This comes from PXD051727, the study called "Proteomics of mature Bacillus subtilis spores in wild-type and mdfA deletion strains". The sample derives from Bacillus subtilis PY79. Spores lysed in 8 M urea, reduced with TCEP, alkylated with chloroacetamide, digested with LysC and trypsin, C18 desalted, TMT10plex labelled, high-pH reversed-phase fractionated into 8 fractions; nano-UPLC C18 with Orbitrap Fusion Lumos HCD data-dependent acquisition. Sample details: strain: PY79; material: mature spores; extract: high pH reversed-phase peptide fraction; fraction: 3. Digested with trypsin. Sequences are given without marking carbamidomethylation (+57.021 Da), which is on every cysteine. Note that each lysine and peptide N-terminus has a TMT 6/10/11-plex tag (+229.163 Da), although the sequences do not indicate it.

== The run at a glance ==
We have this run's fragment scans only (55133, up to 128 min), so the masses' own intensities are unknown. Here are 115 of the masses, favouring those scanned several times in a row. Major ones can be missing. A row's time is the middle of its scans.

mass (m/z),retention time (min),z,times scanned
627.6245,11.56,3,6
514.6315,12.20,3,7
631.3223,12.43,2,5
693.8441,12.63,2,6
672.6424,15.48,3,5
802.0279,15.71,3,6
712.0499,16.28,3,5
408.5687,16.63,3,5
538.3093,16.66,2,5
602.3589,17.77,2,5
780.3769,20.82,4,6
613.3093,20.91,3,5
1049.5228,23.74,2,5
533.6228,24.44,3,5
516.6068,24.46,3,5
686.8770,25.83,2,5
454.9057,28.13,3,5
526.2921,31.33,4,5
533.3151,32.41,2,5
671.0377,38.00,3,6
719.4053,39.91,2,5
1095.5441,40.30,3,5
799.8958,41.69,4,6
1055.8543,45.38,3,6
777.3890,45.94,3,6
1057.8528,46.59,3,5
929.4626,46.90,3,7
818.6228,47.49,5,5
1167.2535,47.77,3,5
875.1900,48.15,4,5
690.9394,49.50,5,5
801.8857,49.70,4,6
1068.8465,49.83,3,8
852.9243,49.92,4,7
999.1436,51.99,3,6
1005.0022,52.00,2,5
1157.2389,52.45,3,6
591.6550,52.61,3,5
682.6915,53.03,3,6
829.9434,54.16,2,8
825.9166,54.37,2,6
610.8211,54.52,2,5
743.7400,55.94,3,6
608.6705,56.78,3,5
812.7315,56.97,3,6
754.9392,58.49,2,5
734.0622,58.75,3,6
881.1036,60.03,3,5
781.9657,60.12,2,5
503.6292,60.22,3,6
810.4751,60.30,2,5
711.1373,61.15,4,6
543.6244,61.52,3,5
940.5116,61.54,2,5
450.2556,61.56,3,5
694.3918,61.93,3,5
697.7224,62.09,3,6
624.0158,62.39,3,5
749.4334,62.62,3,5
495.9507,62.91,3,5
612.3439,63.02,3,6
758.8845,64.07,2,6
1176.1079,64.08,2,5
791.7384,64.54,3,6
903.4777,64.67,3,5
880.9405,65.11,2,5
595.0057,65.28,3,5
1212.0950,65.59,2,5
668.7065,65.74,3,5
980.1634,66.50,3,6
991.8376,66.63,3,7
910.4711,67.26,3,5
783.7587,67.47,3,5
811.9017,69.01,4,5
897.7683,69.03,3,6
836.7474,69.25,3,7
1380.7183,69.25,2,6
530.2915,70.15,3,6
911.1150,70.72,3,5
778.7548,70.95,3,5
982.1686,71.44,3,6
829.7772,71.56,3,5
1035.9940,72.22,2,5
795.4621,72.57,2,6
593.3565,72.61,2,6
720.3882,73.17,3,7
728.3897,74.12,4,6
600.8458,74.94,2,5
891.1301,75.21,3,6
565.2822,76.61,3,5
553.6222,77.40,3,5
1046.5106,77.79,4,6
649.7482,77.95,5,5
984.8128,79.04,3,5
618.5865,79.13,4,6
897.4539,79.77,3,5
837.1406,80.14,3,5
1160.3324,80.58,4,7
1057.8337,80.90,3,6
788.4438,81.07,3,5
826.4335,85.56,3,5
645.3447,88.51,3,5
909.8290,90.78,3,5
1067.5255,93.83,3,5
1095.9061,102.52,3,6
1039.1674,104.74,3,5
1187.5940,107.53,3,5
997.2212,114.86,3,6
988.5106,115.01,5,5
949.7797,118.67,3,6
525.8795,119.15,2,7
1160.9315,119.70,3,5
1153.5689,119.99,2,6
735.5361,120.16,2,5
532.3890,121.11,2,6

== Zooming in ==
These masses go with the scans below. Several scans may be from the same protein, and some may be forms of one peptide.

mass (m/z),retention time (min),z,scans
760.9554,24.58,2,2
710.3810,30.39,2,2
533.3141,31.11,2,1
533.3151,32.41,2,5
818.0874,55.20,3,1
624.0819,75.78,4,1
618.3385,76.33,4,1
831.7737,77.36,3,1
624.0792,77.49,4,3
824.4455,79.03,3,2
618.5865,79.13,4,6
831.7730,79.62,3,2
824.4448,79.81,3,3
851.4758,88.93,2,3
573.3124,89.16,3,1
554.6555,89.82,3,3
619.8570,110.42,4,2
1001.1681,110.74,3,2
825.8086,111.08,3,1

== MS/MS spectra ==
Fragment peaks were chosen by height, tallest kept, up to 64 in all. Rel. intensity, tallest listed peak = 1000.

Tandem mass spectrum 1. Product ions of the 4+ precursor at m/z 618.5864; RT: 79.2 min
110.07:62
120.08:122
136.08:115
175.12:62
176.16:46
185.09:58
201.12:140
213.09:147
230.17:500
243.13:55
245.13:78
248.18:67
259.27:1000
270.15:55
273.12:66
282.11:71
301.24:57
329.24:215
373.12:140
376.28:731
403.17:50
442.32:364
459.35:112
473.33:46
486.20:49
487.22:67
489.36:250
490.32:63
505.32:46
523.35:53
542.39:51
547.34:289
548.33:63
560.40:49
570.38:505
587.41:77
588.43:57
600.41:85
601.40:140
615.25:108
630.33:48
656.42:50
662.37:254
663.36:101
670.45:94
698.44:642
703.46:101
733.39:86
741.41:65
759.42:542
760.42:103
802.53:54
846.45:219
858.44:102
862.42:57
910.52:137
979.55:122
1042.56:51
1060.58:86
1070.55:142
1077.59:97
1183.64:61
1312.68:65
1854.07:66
Possible sequences:
1. VLQQPN[+0.9840]CLEVTISPN[+0.9840]GNK, probability 0.99
Source protein: Spore coat protein E (cotE, P14016)
Ion assignments:
185.09,internal-SP
201.12,internal-VT
213.09,internal-PN[+0.9840]
230.17,intact tag
243.13,internal-LE
301.24,a1
329.24,b1
373.12,internal-PN[+0.9840]C
376.28,y1
403.17,internal-CLE
442.32,b2
486.20,internal-PN[+0.9840]CL
490.32,y2
542.39,a3
547.34,y3
570.38,b3
615.25,internal-PN[+0.9840]CLE
662.37,y4
670.45,a4
698.44,b4
759.42,y5
846.45,y6
910.52,b6
1042.56,a7
1060.58,y8
1070.55,b7
1183.64,b8
1312.68,b9

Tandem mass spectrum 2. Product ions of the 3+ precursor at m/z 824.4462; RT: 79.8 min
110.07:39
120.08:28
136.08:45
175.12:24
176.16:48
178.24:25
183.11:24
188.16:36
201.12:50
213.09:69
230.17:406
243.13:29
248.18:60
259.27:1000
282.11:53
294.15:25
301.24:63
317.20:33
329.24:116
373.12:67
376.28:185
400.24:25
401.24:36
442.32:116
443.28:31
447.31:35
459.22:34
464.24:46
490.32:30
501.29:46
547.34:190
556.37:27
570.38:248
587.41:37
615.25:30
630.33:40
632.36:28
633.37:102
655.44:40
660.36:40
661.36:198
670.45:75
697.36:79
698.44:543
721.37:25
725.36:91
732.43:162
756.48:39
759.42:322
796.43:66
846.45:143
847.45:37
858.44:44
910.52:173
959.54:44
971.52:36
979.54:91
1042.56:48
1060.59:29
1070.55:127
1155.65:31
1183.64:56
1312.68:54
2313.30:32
The same neutral mass as scan 1, at another charge. The peaks in common include that scan's b8, b9, y1, y2, y3, y5, y6 and y8.
Possible sequences:
1. VLQQPN[+0.9840]CLEVTISPN[+0.9840]GNK, probability 0.99
Source protein: Spore coat protein E (cotE, P14016)
Ion assignments:
183.11,internal-VT-H2O
201.12,internal-VT
213.09,internal-PN[+0.9840]
230.17,intact tag
243.13,internal-LE
301.24,a1
329.24,b1
373.12,internal-PN[+0.9840]C
376.28,y1
401.24,internal-VTIS
442.32,b2
490.32,y2
547.34,y3
570.38,b3
615.25,internal-PN[+0.9840]CLE
670.45,a4
698.44,b4
759.42,y5
846.45,y6
910.52,b6
959.54,y7
1042.56,a7
1060.59,y8
1070.55,b7
1155.65,a8
1183.64,b8
1312.68,b9

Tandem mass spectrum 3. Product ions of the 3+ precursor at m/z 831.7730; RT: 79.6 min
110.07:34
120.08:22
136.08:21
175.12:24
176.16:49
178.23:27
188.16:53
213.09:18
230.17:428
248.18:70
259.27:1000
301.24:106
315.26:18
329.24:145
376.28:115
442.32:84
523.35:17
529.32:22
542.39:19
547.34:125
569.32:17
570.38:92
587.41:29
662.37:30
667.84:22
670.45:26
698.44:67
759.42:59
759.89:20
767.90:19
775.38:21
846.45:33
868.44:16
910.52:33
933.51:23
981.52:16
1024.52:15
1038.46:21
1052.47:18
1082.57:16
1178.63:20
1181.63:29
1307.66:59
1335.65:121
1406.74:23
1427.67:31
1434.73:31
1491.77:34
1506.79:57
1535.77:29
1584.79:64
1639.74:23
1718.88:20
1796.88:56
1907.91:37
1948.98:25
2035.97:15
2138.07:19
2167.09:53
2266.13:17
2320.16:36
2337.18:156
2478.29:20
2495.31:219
Compared with scan 2, the neutral mass is about 21.98 Da heavier. Shared peaks include that scan's b1, b2, b3, b4, y1 and y3.
Possible sequences:
1. VLQQPNCLEVTISPNGNK with an aluminium ion in place of three protons (+23.958 Da); the site is not settled, probability 0.90
Source protein: Spore coat protein E (cotE, P14016)
Ion assignments:
230.17,intact tag
301.24,a1
329.24,b1
376.28,y1
442.32,b2
542.39,a3
547.34,y3
570.38,b3
670.45,a4
698.44,b4
1307.66,a9
1335.65,b9
1406.74,y11-H2O
1434.73,b10
1535.77,b11
1584.79,y12

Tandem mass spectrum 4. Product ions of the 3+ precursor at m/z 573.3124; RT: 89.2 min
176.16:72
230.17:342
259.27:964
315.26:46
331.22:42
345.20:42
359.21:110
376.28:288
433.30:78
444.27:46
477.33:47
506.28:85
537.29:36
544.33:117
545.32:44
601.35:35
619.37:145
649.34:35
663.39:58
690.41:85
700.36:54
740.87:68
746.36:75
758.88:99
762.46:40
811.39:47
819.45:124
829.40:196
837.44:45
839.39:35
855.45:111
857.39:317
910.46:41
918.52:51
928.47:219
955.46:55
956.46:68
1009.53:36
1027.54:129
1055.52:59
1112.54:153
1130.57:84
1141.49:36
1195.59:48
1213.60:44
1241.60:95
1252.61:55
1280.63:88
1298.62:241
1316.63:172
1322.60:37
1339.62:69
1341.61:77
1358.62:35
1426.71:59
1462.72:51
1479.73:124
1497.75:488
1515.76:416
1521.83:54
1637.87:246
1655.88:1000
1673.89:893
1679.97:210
Possible sequences: unknown

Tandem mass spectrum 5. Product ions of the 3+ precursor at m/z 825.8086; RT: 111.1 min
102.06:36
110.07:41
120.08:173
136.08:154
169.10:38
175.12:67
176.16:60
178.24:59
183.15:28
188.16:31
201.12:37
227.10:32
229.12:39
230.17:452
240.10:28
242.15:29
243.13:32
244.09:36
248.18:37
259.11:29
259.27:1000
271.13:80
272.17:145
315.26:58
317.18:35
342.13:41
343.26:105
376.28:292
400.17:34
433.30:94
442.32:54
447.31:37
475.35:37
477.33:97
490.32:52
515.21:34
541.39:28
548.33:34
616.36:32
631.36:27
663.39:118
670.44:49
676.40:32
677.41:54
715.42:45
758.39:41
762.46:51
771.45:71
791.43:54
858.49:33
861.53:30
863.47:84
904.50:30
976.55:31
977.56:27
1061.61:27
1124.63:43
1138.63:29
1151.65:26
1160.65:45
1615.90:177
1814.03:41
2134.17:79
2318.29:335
Possible sequences:
1. IVVQAEREFLAEVVGETK, probability 0.99
Source protein: Spore coat protein E (cotE, P14016)
Ion assignments:
102.06,Imm-E
120.08,Imm-F
230.17,intact tag
315.26,a1
343.26,b1
376.28,y1
442.32,b2
477.33,y2
541.39,b3
663.39,y4
762.46,y5
861.53,y6
1061.61,y8

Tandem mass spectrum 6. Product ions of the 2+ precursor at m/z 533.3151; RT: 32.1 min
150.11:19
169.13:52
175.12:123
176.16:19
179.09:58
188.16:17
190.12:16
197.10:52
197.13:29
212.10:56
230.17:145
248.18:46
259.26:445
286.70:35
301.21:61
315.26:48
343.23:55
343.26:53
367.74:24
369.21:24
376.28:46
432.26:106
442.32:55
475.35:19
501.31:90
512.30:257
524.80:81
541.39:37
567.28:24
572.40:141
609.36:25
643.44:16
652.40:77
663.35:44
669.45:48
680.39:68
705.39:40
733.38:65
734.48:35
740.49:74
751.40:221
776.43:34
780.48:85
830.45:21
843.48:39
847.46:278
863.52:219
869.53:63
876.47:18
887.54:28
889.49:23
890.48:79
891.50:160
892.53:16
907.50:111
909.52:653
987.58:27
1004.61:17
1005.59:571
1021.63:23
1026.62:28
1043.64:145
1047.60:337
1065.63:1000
Possible sequences:
1. IVVQAER + a sodium ion in place of a proton (+21.982 Da) (site open), probability 0.40
2. something unlisted, probability 0.60
Source protein: Spore coat protein E (cotE, P14016), if the peptide is right
Ion assignments:
175.12,y1
230.17,intact tag
315.26,a1
343.26,b1
442.32,b2
524.80,prec-NH3++
541.39,b3
669.45,b4
740.49,b5
1065.63,prec

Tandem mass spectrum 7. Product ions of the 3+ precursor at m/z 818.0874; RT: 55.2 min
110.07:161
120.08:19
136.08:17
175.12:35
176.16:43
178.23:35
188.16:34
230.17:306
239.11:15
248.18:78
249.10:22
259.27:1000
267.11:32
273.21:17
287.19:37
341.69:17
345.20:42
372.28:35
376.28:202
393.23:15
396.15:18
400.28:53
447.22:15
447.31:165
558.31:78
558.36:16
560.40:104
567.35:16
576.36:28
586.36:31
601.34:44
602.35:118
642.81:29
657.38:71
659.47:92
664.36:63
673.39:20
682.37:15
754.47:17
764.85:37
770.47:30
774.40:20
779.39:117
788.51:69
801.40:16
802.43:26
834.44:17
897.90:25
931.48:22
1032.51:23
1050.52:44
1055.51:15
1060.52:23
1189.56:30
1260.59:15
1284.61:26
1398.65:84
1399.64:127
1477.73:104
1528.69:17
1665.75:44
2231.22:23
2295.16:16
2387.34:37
Possible sequences:
1. YRDNNYLDDEHEVIAK, probability 0.99
Source protein: Spore coat protein E (cotE, P14016)
Ion assignments:
110.07,Imm-H
136.08,Imm-Y
230.17,intact tag
376.28,y1
393.23,b1
396.15,internal-EHE
447.31,y2
560.40,y3
659.47,y4
664.36,b3
788.51,y5
1055.51,b6
1398.65,b9
Likely interfering peptide: GLWSEEEEAK (2+), giving b2 400.28, y3 576.36, b3 586.36, b4 673.39, b5 802.43, y5 834.44, b6 931.48, y7 1050.52, b7 1060.52, b8 1189.56, b9 1260.59

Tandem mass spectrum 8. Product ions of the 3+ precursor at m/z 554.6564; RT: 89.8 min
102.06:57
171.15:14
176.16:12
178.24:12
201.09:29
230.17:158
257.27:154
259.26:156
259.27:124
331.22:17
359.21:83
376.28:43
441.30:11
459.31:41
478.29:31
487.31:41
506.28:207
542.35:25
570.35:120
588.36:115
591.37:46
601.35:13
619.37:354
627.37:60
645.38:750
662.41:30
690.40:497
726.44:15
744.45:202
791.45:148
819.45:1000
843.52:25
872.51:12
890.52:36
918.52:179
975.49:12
Possible sequences:
1. EFLAEVVGET[-18.0106]K, probability 0.90
Source protein: Spore coat protein E (cotE, P14016)
Ion assignments:
102.06,Imm-E
201.09,internal-AE
230.17,intact tag
331.22,a1
359.21,b1
376.28,y1
441.30,y2-H2O
459.31,y2
478.29,a2
506.28,b2
570.35,y3-H2O
588.36,y3
591.37,a3
601.35,b3-H2O
619.37,b3
627.37,y4-H2O
645.38,y4
662.41,a4
690.40,b4
726.44,y5-H2O
744.45,y5
791.45,a5
819.45,b5
843.52,y6
890.52,a6
918.52,b6

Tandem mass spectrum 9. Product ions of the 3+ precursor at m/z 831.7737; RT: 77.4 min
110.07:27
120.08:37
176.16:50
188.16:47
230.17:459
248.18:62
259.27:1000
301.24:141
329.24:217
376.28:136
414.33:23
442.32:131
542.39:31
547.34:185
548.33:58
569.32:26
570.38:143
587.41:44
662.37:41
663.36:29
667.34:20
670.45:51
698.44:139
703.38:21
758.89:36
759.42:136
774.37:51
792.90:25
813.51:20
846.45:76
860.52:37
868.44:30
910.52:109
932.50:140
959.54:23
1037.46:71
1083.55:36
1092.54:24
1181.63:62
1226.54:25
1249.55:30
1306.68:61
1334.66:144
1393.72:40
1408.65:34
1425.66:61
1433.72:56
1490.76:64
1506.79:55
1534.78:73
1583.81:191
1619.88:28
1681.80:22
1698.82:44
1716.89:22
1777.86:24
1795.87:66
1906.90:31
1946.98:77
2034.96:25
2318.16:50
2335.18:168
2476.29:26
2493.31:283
Possible sequences:
1. VLQQPNCLEVTISPNGNK with an aluminium ion in place of three protons (+23.958 Da); the site is not settled, probability 0.40
2. something unlisted, probability 0.60
Source protein: Spore coat protein E (cotE, P14016), if the peptide is right
Ion assignments:
230.17,intact tag
301.24,a1
329.24,b1
376.28,y1
414.33,a2
442.32,b2
542.39,a3
547.34,y3
570.38,b3
670.45,a4
698.44,b4
792.90,y12++
1681.80,y13-NH3
1698.82,y13
1777.86,y14-H2O
1795.87,y14
1906.90,y15-NH3
1946.98,b15
2034.96,y16-NH3
2493.31,prec

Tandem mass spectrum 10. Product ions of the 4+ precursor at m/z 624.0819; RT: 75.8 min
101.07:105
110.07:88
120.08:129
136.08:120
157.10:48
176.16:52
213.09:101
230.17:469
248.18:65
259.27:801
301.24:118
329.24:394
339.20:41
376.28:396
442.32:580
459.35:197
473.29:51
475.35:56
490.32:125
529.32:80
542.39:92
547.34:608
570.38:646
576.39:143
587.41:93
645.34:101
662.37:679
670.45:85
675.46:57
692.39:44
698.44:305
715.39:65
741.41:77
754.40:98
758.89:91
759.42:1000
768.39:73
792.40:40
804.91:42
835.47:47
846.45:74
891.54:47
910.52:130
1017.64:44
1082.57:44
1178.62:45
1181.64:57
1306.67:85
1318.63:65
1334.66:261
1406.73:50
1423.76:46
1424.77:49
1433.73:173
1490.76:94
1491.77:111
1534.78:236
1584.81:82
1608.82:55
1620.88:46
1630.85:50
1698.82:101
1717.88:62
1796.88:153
Same neutral mass as scan 3, at another charge, but 4 min earlier. Shared peaks include scan 3's b1, b2, b3, b4, y1 and y3.
Possible sequences:
1. VLQQPNCLEVTISPNGNK with an aluminium ion in place of three protons (+23.958 Da); the site is not settled, probability 0.90
Source protein: Spore coat protein E (cotE, P14016)
Ion assignments:
101.07,Imm-Q
230.17,intact tag
301.24,a1
329.24,b1
376.28,y1
442.32,b2
473.29,y2-NH3
490.32,y2
542.39,a3
547.34,y3
570.38,b3
670.45,a4
698.44,b4
741.41,y5-NH3
1318.63,b9-NH3
1424.77,y11
1630.85,b12-H2O
1698.82,y13
1717.88,b13-H2O

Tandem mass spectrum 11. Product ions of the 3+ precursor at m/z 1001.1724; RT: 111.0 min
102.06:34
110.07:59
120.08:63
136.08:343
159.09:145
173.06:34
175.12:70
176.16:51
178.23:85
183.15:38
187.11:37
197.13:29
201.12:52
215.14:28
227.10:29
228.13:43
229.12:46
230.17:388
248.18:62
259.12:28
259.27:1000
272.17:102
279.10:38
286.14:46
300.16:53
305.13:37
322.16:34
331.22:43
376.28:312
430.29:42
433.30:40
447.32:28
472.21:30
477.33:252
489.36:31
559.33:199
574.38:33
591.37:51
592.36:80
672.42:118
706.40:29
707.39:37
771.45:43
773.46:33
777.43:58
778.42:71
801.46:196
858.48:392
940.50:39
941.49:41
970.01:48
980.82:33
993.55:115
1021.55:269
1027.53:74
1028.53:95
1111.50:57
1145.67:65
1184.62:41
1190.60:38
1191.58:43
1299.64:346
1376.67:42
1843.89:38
Possible sequences:
1. TVEIEGYYDINVWYSYADNTK, probability 0.99
Source protein: Spore coat protein E (cotE, P14016)
Ion assignments:
102.06,Imm-E
136.08,Imm-Y
159.09,Imm-W
201.12,internal-VE-CO
228.13,internal-IN
229.12,internal-VE
230.17,intact tag
279.10,internal-YD
300.16,internal-IEG
331.22,b1
376.28,y1
430.29,b2
477.33,y2
559.33,b3
591.37,y3
672.42,b4
706.40,y4
773.46,a5
777.43,y5
801.46,b5
858.48,b6
940.50,y6
993.55,a7
1021.55,b7
1027.53,y7
1184.62,b8
1190.60,y8
1299.64,b9
1376.67,y9

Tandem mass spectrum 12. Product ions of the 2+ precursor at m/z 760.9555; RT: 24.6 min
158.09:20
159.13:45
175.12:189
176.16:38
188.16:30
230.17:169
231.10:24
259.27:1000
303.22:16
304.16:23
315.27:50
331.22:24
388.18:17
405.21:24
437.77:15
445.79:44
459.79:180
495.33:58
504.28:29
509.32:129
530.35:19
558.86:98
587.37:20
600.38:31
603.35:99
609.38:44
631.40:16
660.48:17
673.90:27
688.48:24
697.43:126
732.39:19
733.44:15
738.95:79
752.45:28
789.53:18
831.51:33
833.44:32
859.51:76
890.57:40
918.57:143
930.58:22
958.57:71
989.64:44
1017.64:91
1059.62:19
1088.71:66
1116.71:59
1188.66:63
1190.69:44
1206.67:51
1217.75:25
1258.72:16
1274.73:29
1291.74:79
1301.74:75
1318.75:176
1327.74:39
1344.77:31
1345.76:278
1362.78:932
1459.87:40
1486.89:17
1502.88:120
Possible sequences:
1. TKTEVVTER, probability 0.99
Source protein: Spore coat protein E (cotE, P14016)
Ion assignments:
158.09,y1-NH3
175.12,y1
230.17,intact tag
303.22,a1
304.16,y2
331.22,b1
388.18,y3-NH3
405.21,y3
459.79,b4++
504.28,y4
509.32,b5++
558.86,b6++
600.38,b7-H2O++
603.35,y5
609.38,b7++
660.48,a2
673.90,b8++
688.48,b2
732.39,y6
752.45,prec-NH3++
789.53,b3
833.44,y7
890.57,a4
918.57,b4
989.64,a5
1017.64,b5
1088.71,a6
1116.71,b6
1190.69,y8
1217.75,b7

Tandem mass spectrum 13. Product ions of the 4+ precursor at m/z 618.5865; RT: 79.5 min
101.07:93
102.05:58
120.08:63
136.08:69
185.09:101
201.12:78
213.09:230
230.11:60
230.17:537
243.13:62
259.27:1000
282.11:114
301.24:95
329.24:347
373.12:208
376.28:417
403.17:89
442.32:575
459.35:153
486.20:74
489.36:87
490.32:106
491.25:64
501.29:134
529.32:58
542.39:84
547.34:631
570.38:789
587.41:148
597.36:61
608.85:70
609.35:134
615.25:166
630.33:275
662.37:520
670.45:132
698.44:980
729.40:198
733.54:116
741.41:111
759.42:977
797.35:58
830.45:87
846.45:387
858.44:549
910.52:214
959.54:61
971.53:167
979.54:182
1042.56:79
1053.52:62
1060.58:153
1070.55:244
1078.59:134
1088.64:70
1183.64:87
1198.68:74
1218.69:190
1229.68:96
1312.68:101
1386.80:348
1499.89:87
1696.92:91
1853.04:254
The same neutral mass as scan 2, in a different charge state and at about the same time. The peaks in common include scan 2's b9, y1, y2, y3, y5, y6, y7 and y8.
Possible sequences:
1. VLQQPN[+0.9840]CLEVTISPN[+0.9840]GNK, probability 0.95
Source protein: Spore coat protein E (cotE, P14016)
Ion assignments:
101.07,Imm-Q
102.05,Imm-E
185.09,internal-SP
201.12,internal-VT
213.09,internal-PN[+0.9840]
230.17,intact tag
243.13,internal-LE
301.24,a1
329.24,b1
373.12,internal-PN[+0.9840]C
376.28,y1
403.17,internal-CLE
442.32,b2
486.20,internal-PN[+0.9840]CL
490.32,y2
542.39,a3
547.34,y3
570.38,b3
615.25,internal-PN[+0.9840]CLE
662.37,y4
670.45,a4
698.44,b4
759.42,y5
846.45,y6
910.52,b6
959.54,y7
1042.56,a7
1053.52,b7-NH3
1060.58,y8
1070.55,b7
1183.64,b8
1312.68,b9

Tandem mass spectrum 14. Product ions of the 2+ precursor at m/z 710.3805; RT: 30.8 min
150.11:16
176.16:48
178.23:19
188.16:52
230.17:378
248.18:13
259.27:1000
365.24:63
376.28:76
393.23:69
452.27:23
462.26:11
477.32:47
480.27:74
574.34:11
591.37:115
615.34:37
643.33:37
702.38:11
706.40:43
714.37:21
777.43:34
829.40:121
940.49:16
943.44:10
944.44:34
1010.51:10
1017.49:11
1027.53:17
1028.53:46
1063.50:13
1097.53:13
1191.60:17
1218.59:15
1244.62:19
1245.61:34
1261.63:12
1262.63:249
Relative to scan 11, the neutral mass is about 1581.75 Da lighter. The peaks in common include scan 11's y1, y2, y3, y4, y5, y6 and y7.
Possible sequences:
1. YSYADNTK, probability 0.99
Source protein: Spore coat protein E (cotE, P14016)
Ion assignments:
230.17,intact tag
365.24,a1
376.28,y1
393.23,b1
452.27,a2
462.26,b2-H2O
477.32,y2
480.27,b2
574.34,y3-NH3
591.37,y3
615.34,a3
643.33,b3
706.40,y4
714.37,b4
777.43,y5
829.40,b5
940.49,y6
943.44,b6
1027.53,y7

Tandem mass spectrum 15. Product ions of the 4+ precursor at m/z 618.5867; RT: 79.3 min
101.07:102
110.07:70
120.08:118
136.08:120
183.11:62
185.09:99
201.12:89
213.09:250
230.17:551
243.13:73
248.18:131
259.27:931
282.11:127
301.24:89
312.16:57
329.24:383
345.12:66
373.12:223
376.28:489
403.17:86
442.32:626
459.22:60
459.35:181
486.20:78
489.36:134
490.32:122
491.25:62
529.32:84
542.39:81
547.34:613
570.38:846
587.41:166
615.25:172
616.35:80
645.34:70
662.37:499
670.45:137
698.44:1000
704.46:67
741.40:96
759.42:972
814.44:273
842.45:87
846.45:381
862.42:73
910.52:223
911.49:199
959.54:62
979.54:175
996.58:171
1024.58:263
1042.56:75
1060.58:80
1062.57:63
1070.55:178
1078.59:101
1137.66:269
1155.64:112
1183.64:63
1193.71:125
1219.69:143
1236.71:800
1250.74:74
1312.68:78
The same precursor as scan 13 and at about the same time. Shared peaks include that scan's b9, y1, y2, y3, y4, y5, y6 and y7.
Possible sequences:
1. VLQQPN[+0.9840]CLEVTISPN[+0.9840]GNK, probability 0.98
Source protein: Spore coat protein E (cotE, P14016)
Ion assignments:
101.07,Imm-Q
183.11,internal-VT-H2O
185.09,internal-SP
201.12,internal-VT
213.09,internal-PN[+0.9840]
230.17,intact tag
243.13,internal-LE
301.24,a1
329.24,b1
373.12,internal-PN[+0.9840]C
376.28,y1
403.17,internal-CLE
442.32,b2
486.20,internal-PN[+0.9840]CL
490.32,y2
542.39,a3
547.34,y3
570.38,b3
615.25,internal-PN[+0.9840]CLE
645.34,y4-NH3
662.37,y4
670.45,a4
698.44,b4
759.42,y5
846.45,y6
910.52,b6
959.54,y7
1042.56,a7
1070.55,b7
1155.64,a8
1183.64,b8
1312.68,b9

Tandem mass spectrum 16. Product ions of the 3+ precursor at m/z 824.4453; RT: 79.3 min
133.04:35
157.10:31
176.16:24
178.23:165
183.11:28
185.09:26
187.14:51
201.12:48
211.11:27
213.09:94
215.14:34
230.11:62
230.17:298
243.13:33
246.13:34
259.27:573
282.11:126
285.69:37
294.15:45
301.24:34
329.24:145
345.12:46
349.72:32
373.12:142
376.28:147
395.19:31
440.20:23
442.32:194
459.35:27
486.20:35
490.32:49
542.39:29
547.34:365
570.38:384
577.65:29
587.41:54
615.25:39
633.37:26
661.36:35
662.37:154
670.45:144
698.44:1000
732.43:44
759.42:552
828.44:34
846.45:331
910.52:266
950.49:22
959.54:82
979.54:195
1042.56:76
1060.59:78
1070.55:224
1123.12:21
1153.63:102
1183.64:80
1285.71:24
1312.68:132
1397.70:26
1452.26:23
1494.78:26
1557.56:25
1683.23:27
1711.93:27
The same neutral mass as scan 1, in a different charge state and at about the same time. Recurring here: scan 1's b9, y1, y2, y3, y4, y5, y6 and y8.
Possible sequences:
1. VLQQPN[+0.9840]CLEVTISPN[+0.9840]GNK, probability 0.98
Source protein: Spore coat protein E (cotE, P14016)
Ion assignments:
133.04,Imm-C(cam)
157.10,internal-SP-CO
183.11,internal-VT-H2O
185.09,internal-SP
187.14,internal-TI-CO
201.12,internal-VT
213.09,internal-PN[+0.9840]
215.14,internal-TI
230.17,intact tag
243.13,internal-LE
301.24,a1
329.24,b1
373.12,internal-PN[+0.9840]C
376.28,y1
442.32,b2
486.20,internal-PN[+0.9840]CL
490.32,y2
542.39,a3
547.34,y3
570.38,b3
615.25,internal-PN[+0.9840]CLE
662.37,y4
670.45,a4
698.44,b4
759.42,y5
828.44,y6-H2O
846.45,y6
910.52,b6
959.54,y7
1042.56,a7
1060.59,y8
1070.55,b7
1183.64,b8
1312.68,b9
1494.78,b11-H2O

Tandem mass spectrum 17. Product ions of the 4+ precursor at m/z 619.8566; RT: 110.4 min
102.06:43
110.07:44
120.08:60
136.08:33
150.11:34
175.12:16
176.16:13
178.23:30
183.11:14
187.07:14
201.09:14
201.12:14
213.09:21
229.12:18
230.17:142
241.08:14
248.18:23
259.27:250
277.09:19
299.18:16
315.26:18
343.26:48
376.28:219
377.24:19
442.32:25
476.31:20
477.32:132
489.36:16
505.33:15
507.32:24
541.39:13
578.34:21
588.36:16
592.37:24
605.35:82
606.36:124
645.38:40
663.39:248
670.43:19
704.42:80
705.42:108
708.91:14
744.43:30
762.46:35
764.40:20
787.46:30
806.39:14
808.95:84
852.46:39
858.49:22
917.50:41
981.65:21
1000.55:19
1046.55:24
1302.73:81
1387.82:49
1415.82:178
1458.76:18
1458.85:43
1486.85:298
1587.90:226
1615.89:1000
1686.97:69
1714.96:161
Against scan 5, this peptide measures about 0.99 Da heavier. Recurring here: that scan's b1, b2, b3, y1, y2, y4 and y5.
Possible sequences:
1. IVVQ[+0.9840]AEREFLAEVVGETK, probability 0.99
Source protein: Spore coat protein E (cotE, P14016)
Ion assignments:
102.06,Imm-E
120.08,Imm-F
187.07,internal-GE
201.09,internal-Q[+0.9840]A
201.12,internal-VQ[+0.9840]-CO
229.12,internal-VQ[+0.9840]
230.17,intact tag
315.26,a1
343.26,b1
376.28,y1
442.32,b2
477.32,y2
541.39,b3
578.34,b8++
588.36,y3-H2O
645.38,y4-H2O
663.39,y4
670.43,b4
762.46,y5
1000.55,b16++
1302.73,b9
1387.82,a10
1415.82,b10
1458.85,a11
1486.85,b11
1587.90,a12
1615.89,b12
1686.97,a13
1714.96,b13

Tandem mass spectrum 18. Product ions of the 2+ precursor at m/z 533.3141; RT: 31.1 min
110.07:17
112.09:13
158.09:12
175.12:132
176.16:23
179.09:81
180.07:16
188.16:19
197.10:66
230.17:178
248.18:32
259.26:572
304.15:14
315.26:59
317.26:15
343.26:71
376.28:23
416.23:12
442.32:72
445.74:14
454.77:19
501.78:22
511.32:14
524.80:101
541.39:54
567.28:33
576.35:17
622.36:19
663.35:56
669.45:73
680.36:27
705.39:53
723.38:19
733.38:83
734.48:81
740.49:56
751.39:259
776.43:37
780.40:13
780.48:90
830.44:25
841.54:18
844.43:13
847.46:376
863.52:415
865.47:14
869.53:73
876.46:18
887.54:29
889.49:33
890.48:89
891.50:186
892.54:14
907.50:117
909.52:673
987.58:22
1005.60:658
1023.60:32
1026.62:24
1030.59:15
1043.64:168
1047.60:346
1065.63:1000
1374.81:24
Possible sequences:
1. IVVQAER and a sodium ion in place of a proton (+21.982 Da), position not fixed by the fragments, probability 0.40
2. something unlisted, probability 0.60
Source protein: Spore coat protein E (cotE, P14016), if the peptide is right
Ion assignments:
112.09,Imm-R-NH3
158.09,y1-NH3
175.12,y1
230.17,intact tag
304.15,y5-NH3++
315.26,a1
343.26,b1
442.32,b2
524.80,prec-NH3++
541.39,b3
669.45,b4
723.38,y6
740.49,b5
1065.63,prec

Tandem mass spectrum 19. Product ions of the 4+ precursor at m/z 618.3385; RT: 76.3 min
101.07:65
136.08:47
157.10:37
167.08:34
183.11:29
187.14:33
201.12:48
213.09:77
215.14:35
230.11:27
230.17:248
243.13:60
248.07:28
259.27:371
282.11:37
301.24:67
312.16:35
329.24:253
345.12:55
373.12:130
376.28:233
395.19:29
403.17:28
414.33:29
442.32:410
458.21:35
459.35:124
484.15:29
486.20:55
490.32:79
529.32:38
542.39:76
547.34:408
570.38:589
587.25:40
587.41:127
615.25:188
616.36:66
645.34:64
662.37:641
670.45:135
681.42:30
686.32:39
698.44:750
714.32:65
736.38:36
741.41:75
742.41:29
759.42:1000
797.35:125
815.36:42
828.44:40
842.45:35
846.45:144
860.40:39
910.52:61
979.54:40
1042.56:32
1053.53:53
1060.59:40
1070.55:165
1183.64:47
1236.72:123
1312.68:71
Compared with scan 16, the neutral mass is about 0.99 Da lighter. Recurring here: scan 16's b4, y1, y2, y3, y4, y5, y6 and y8.
Possible sequences:
1. VLQQPNCLEVTISPN[+0.9840]GNK, probability 0.99
Source protein: Spore coat protein E (cotE, P14016)
Ion assignments:
101.07,Imm-Q
183.11,internal-VT-H2O
187.14,internal-TI-CO
201.12,internal-VT
213.09,internal-PN[+0.9840]
215.14,internal-TI
230.17,intact tag
243.13,internal-LE
301.24,a1
329.24,b1
376.28,y1
403.17,internal-CLE
414.33,a2
442.32,b2
490.32,y2
542.39,a3
547.34,y3
570.38,b3
645.34,y4-NH3
662.37,y4
670.45,a4
681.42,b4-NH3
698.44,b4
759.42,y5
828.44,y6-H2O
846.45,y6
1060.59,y8

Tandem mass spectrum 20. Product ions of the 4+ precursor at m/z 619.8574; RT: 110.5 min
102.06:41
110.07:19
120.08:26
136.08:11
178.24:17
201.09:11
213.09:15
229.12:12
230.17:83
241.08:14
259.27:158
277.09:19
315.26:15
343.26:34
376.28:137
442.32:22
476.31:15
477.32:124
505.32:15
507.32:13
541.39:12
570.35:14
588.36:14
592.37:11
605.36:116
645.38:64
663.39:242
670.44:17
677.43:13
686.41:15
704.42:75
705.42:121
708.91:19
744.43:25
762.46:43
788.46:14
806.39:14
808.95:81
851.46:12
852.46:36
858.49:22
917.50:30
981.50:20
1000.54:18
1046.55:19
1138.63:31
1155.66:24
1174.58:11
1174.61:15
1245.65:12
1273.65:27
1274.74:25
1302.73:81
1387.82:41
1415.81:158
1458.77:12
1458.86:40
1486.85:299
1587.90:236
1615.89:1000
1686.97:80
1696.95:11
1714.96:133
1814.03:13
Same precursor as scan 17 and at about the same time. Recurring here: that scan's b10, b11, b12, b13, y1, y2, y4 and y5.
Possible sequences:
1. IVVQ[+0.9840]AEREFLAEVVGETK, probability 0.99
Source protein: Spore coat protein E (cotE, P14016)
Ion assignments:
102.06,Imm-E
120.08,Imm-F
201.09,internal-Q[+0.9840]A
229.12,internal-VQ[+0.9840]
230.17,intact tag
315.26,a1
343.26,b1
376.28,y1
442.32,b2
477.32,y2
541.39,b3
588.36,y3-H2O
645.38,y4-H2O
663.39,y4
670.44,b4
762.46,y5
1138.63,b8-NH3
1155.66,b8
1274.74,a9
1302.73,b9
1387.82,a10
1415.81,b10
1458.86,a11
1486.85,b11
1587.90,a12
1615.89,b12
1686.97,a13
1696.95,b13-H2O
1714.96,b13
1814.03,b14

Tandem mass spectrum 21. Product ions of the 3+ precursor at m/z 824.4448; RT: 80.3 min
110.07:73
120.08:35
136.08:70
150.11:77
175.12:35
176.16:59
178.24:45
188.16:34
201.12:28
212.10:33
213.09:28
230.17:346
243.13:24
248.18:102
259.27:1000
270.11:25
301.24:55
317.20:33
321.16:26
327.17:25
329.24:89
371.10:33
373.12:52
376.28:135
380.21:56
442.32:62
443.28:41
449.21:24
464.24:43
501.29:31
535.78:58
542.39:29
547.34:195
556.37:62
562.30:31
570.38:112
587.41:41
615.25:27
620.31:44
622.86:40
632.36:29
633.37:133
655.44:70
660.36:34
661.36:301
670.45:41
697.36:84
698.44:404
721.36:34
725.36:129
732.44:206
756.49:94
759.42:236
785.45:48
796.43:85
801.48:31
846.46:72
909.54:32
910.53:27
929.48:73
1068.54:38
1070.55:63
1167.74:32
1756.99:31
Same precursor as scan 16. Recurring here: that scan's b3, b4, b6, b7, y1, y3, y5 and y6.
Possible sequences:
1. VLQQPN[+0.9840]CLEVTISPN[+0.9840]GNK, probability 0.95
Source protein: Spore coat protein E (cotE, P14016)
Ion assignments:
230.17,intact tag
270.11,internal-PN[+0.9840]G
301.24,a1
329.24,b1
373.12,internal-PN[+0.9840]C
376.28,y1
380.21,y5++
442.32,b2
542.39,a3
547.34,y3
570.38,b3
615.25,internal-PN[+0.9840]CLE
670.45,a4
698.44,b4
759.42,y5
846.46,y6
910.53,b6
1070.55,b7

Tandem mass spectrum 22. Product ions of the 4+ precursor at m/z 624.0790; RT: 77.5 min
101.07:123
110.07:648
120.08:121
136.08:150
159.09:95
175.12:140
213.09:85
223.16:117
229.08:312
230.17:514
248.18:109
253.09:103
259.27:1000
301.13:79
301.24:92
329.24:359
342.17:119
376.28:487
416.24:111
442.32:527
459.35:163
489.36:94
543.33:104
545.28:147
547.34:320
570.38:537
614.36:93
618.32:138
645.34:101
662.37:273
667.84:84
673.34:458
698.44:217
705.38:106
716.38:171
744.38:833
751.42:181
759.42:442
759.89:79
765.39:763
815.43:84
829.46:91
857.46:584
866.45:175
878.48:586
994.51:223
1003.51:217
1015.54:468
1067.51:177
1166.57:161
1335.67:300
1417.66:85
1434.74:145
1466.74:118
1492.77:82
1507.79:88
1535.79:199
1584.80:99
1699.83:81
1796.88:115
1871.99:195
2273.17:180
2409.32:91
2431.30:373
Same neutral mass as scan 3, at another charge, but 2 min earlier. The peaks in common include that scan's b1, b2, b3, b4, b11, y1, y3 and y12.
Possible sequences:
1. VLQQPNCLEVTISPNGNK plus an aluminium ion in place of three protons (+23.958 Da), site not determined, probability 0.90
Source protein: Spore coat protein E (cotE, P14016)
Ion assignments:
101.07,Imm-Q
230.17,intact tag
301.24,a1
329.24,b1
376.28,y1
442.32,b2
547.34,y3
570.38,b3
698.44,b4
1535.79,b11
1584.80,y12

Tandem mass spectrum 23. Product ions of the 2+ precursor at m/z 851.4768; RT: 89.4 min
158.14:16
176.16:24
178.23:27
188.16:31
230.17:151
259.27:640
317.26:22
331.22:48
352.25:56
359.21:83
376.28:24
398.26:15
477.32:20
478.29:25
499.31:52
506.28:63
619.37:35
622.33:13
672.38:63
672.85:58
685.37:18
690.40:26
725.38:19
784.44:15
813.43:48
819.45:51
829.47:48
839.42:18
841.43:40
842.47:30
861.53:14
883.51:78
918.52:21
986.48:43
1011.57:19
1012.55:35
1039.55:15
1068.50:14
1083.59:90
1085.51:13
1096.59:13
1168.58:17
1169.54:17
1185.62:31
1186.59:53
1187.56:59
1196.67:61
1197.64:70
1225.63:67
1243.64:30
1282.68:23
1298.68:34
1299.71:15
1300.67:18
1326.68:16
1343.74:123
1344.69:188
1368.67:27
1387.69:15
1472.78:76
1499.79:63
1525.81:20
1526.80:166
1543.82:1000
Against scan 8, the neutral mass is about 39.99 Da heavier. Shared peaks include that scan's b1, b2, b3, b4, b5, b6 and y1. Shifted by that mass: scan 8's y4 to 685.37, y5 to 784.44, y6 to 883.51.
Possible sequences:
1. EFLAEVVGETK, carrying a sodium ion in place of a proton (+21.982 Da) at an undetermined site, probability 0.90
Source protein: Spore coat protein E (cotE, P14016)
Ion assignments:
230.17,intact tag
331.22,a1
359.21,b1
376.28,y1
477.32,y2
478.29,a2
506.28,b2
619.37,b3
672.38,y10++
685.37,y4
690.40,b4
784.44,y5
819.45,b5
842.47,prec-H2O++
883.51,y6
918.52,b6
1012.55,y7
1083.59,y8
1196.67,y9
1197.64,a9
1225.63,b9
1298.68,a10
1326.68,b10
1343.74,y10

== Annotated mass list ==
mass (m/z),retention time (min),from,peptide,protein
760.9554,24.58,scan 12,TKTEVVTER,cotE
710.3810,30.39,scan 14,YSYADNTK,cotE
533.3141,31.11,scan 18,"IVVQAER, carrying a sodium ion in place of a proton (+21.982 Da) at an undetermined site (only a guess)","cotE, if the peptide is right"
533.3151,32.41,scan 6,IVVQAER with a sodium ion in place of a proton (+21.982 Da) (unlocalised) (only a guess),"cotE, if the peptide is right"
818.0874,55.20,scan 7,YRDNNYLDDEHEVIAK,cotE
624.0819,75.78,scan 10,VLQQPNCLEVTISPNGNK with an aluminium ion in place of three protons (+23.958 Da); the site is not settled,cotE
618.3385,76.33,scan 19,VLQQPNCLEVTISPN[+0.9840]GNK,cotE
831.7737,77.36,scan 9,VLQQPNCLEVTISPNGNK with an aluminium ion in place of three protons (+23.958 Da) (unlocalised) (only a guess),"cotE, if the peptide is right"
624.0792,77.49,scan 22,"VLQQPNCLEVTISPNGNK and an aluminium ion in place of three protons (+23.958 Da), position not fixed by the fragments",cotE
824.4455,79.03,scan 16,VLQQPN[+0.9840]CLEVTISPN[+0.9840]GNK,cotE
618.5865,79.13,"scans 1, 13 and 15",VLQQPN[+0.9840]CLEVTISPN[+0.9840]GNK,cotE
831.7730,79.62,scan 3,VLQQPNCLEVTISPNGNK with an aluminium ion in place of three protons (+23.958 Da) (unlocalised),cotE
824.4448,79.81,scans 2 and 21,VLQQPN[+0.9840]CLEVTISPN[+0.9840]GNK,cotE
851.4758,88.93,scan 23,"EFLAEVVGETK and a sodium ion in place of a proton (+21.982 Da), position not fixed by the fragments",cotE
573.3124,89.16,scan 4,unlabelled,-
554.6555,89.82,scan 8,EFLAEVVGET[-18.0106]K,cotE
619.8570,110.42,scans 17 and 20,IVVQ[+0.9840]AEREFLAEVVGETK,cotE
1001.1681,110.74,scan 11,TVEIEGYYDINVWYSYADNTK,cotE
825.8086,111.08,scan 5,IVVQAEREFLAEVVGETK,cotE

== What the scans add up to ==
- Scans 1, 2, 3, 5, 7, 8, 10, 11, 12, 13, 14, 15, 16, 17, 19, 20, 21, 22 and 23: 7 peptides of Spore coat protein E (cotE, P14016). These scans cover residues 53-80 and 91-142 of its 181 residues. Scans 6, 9 and 18 may belong here too.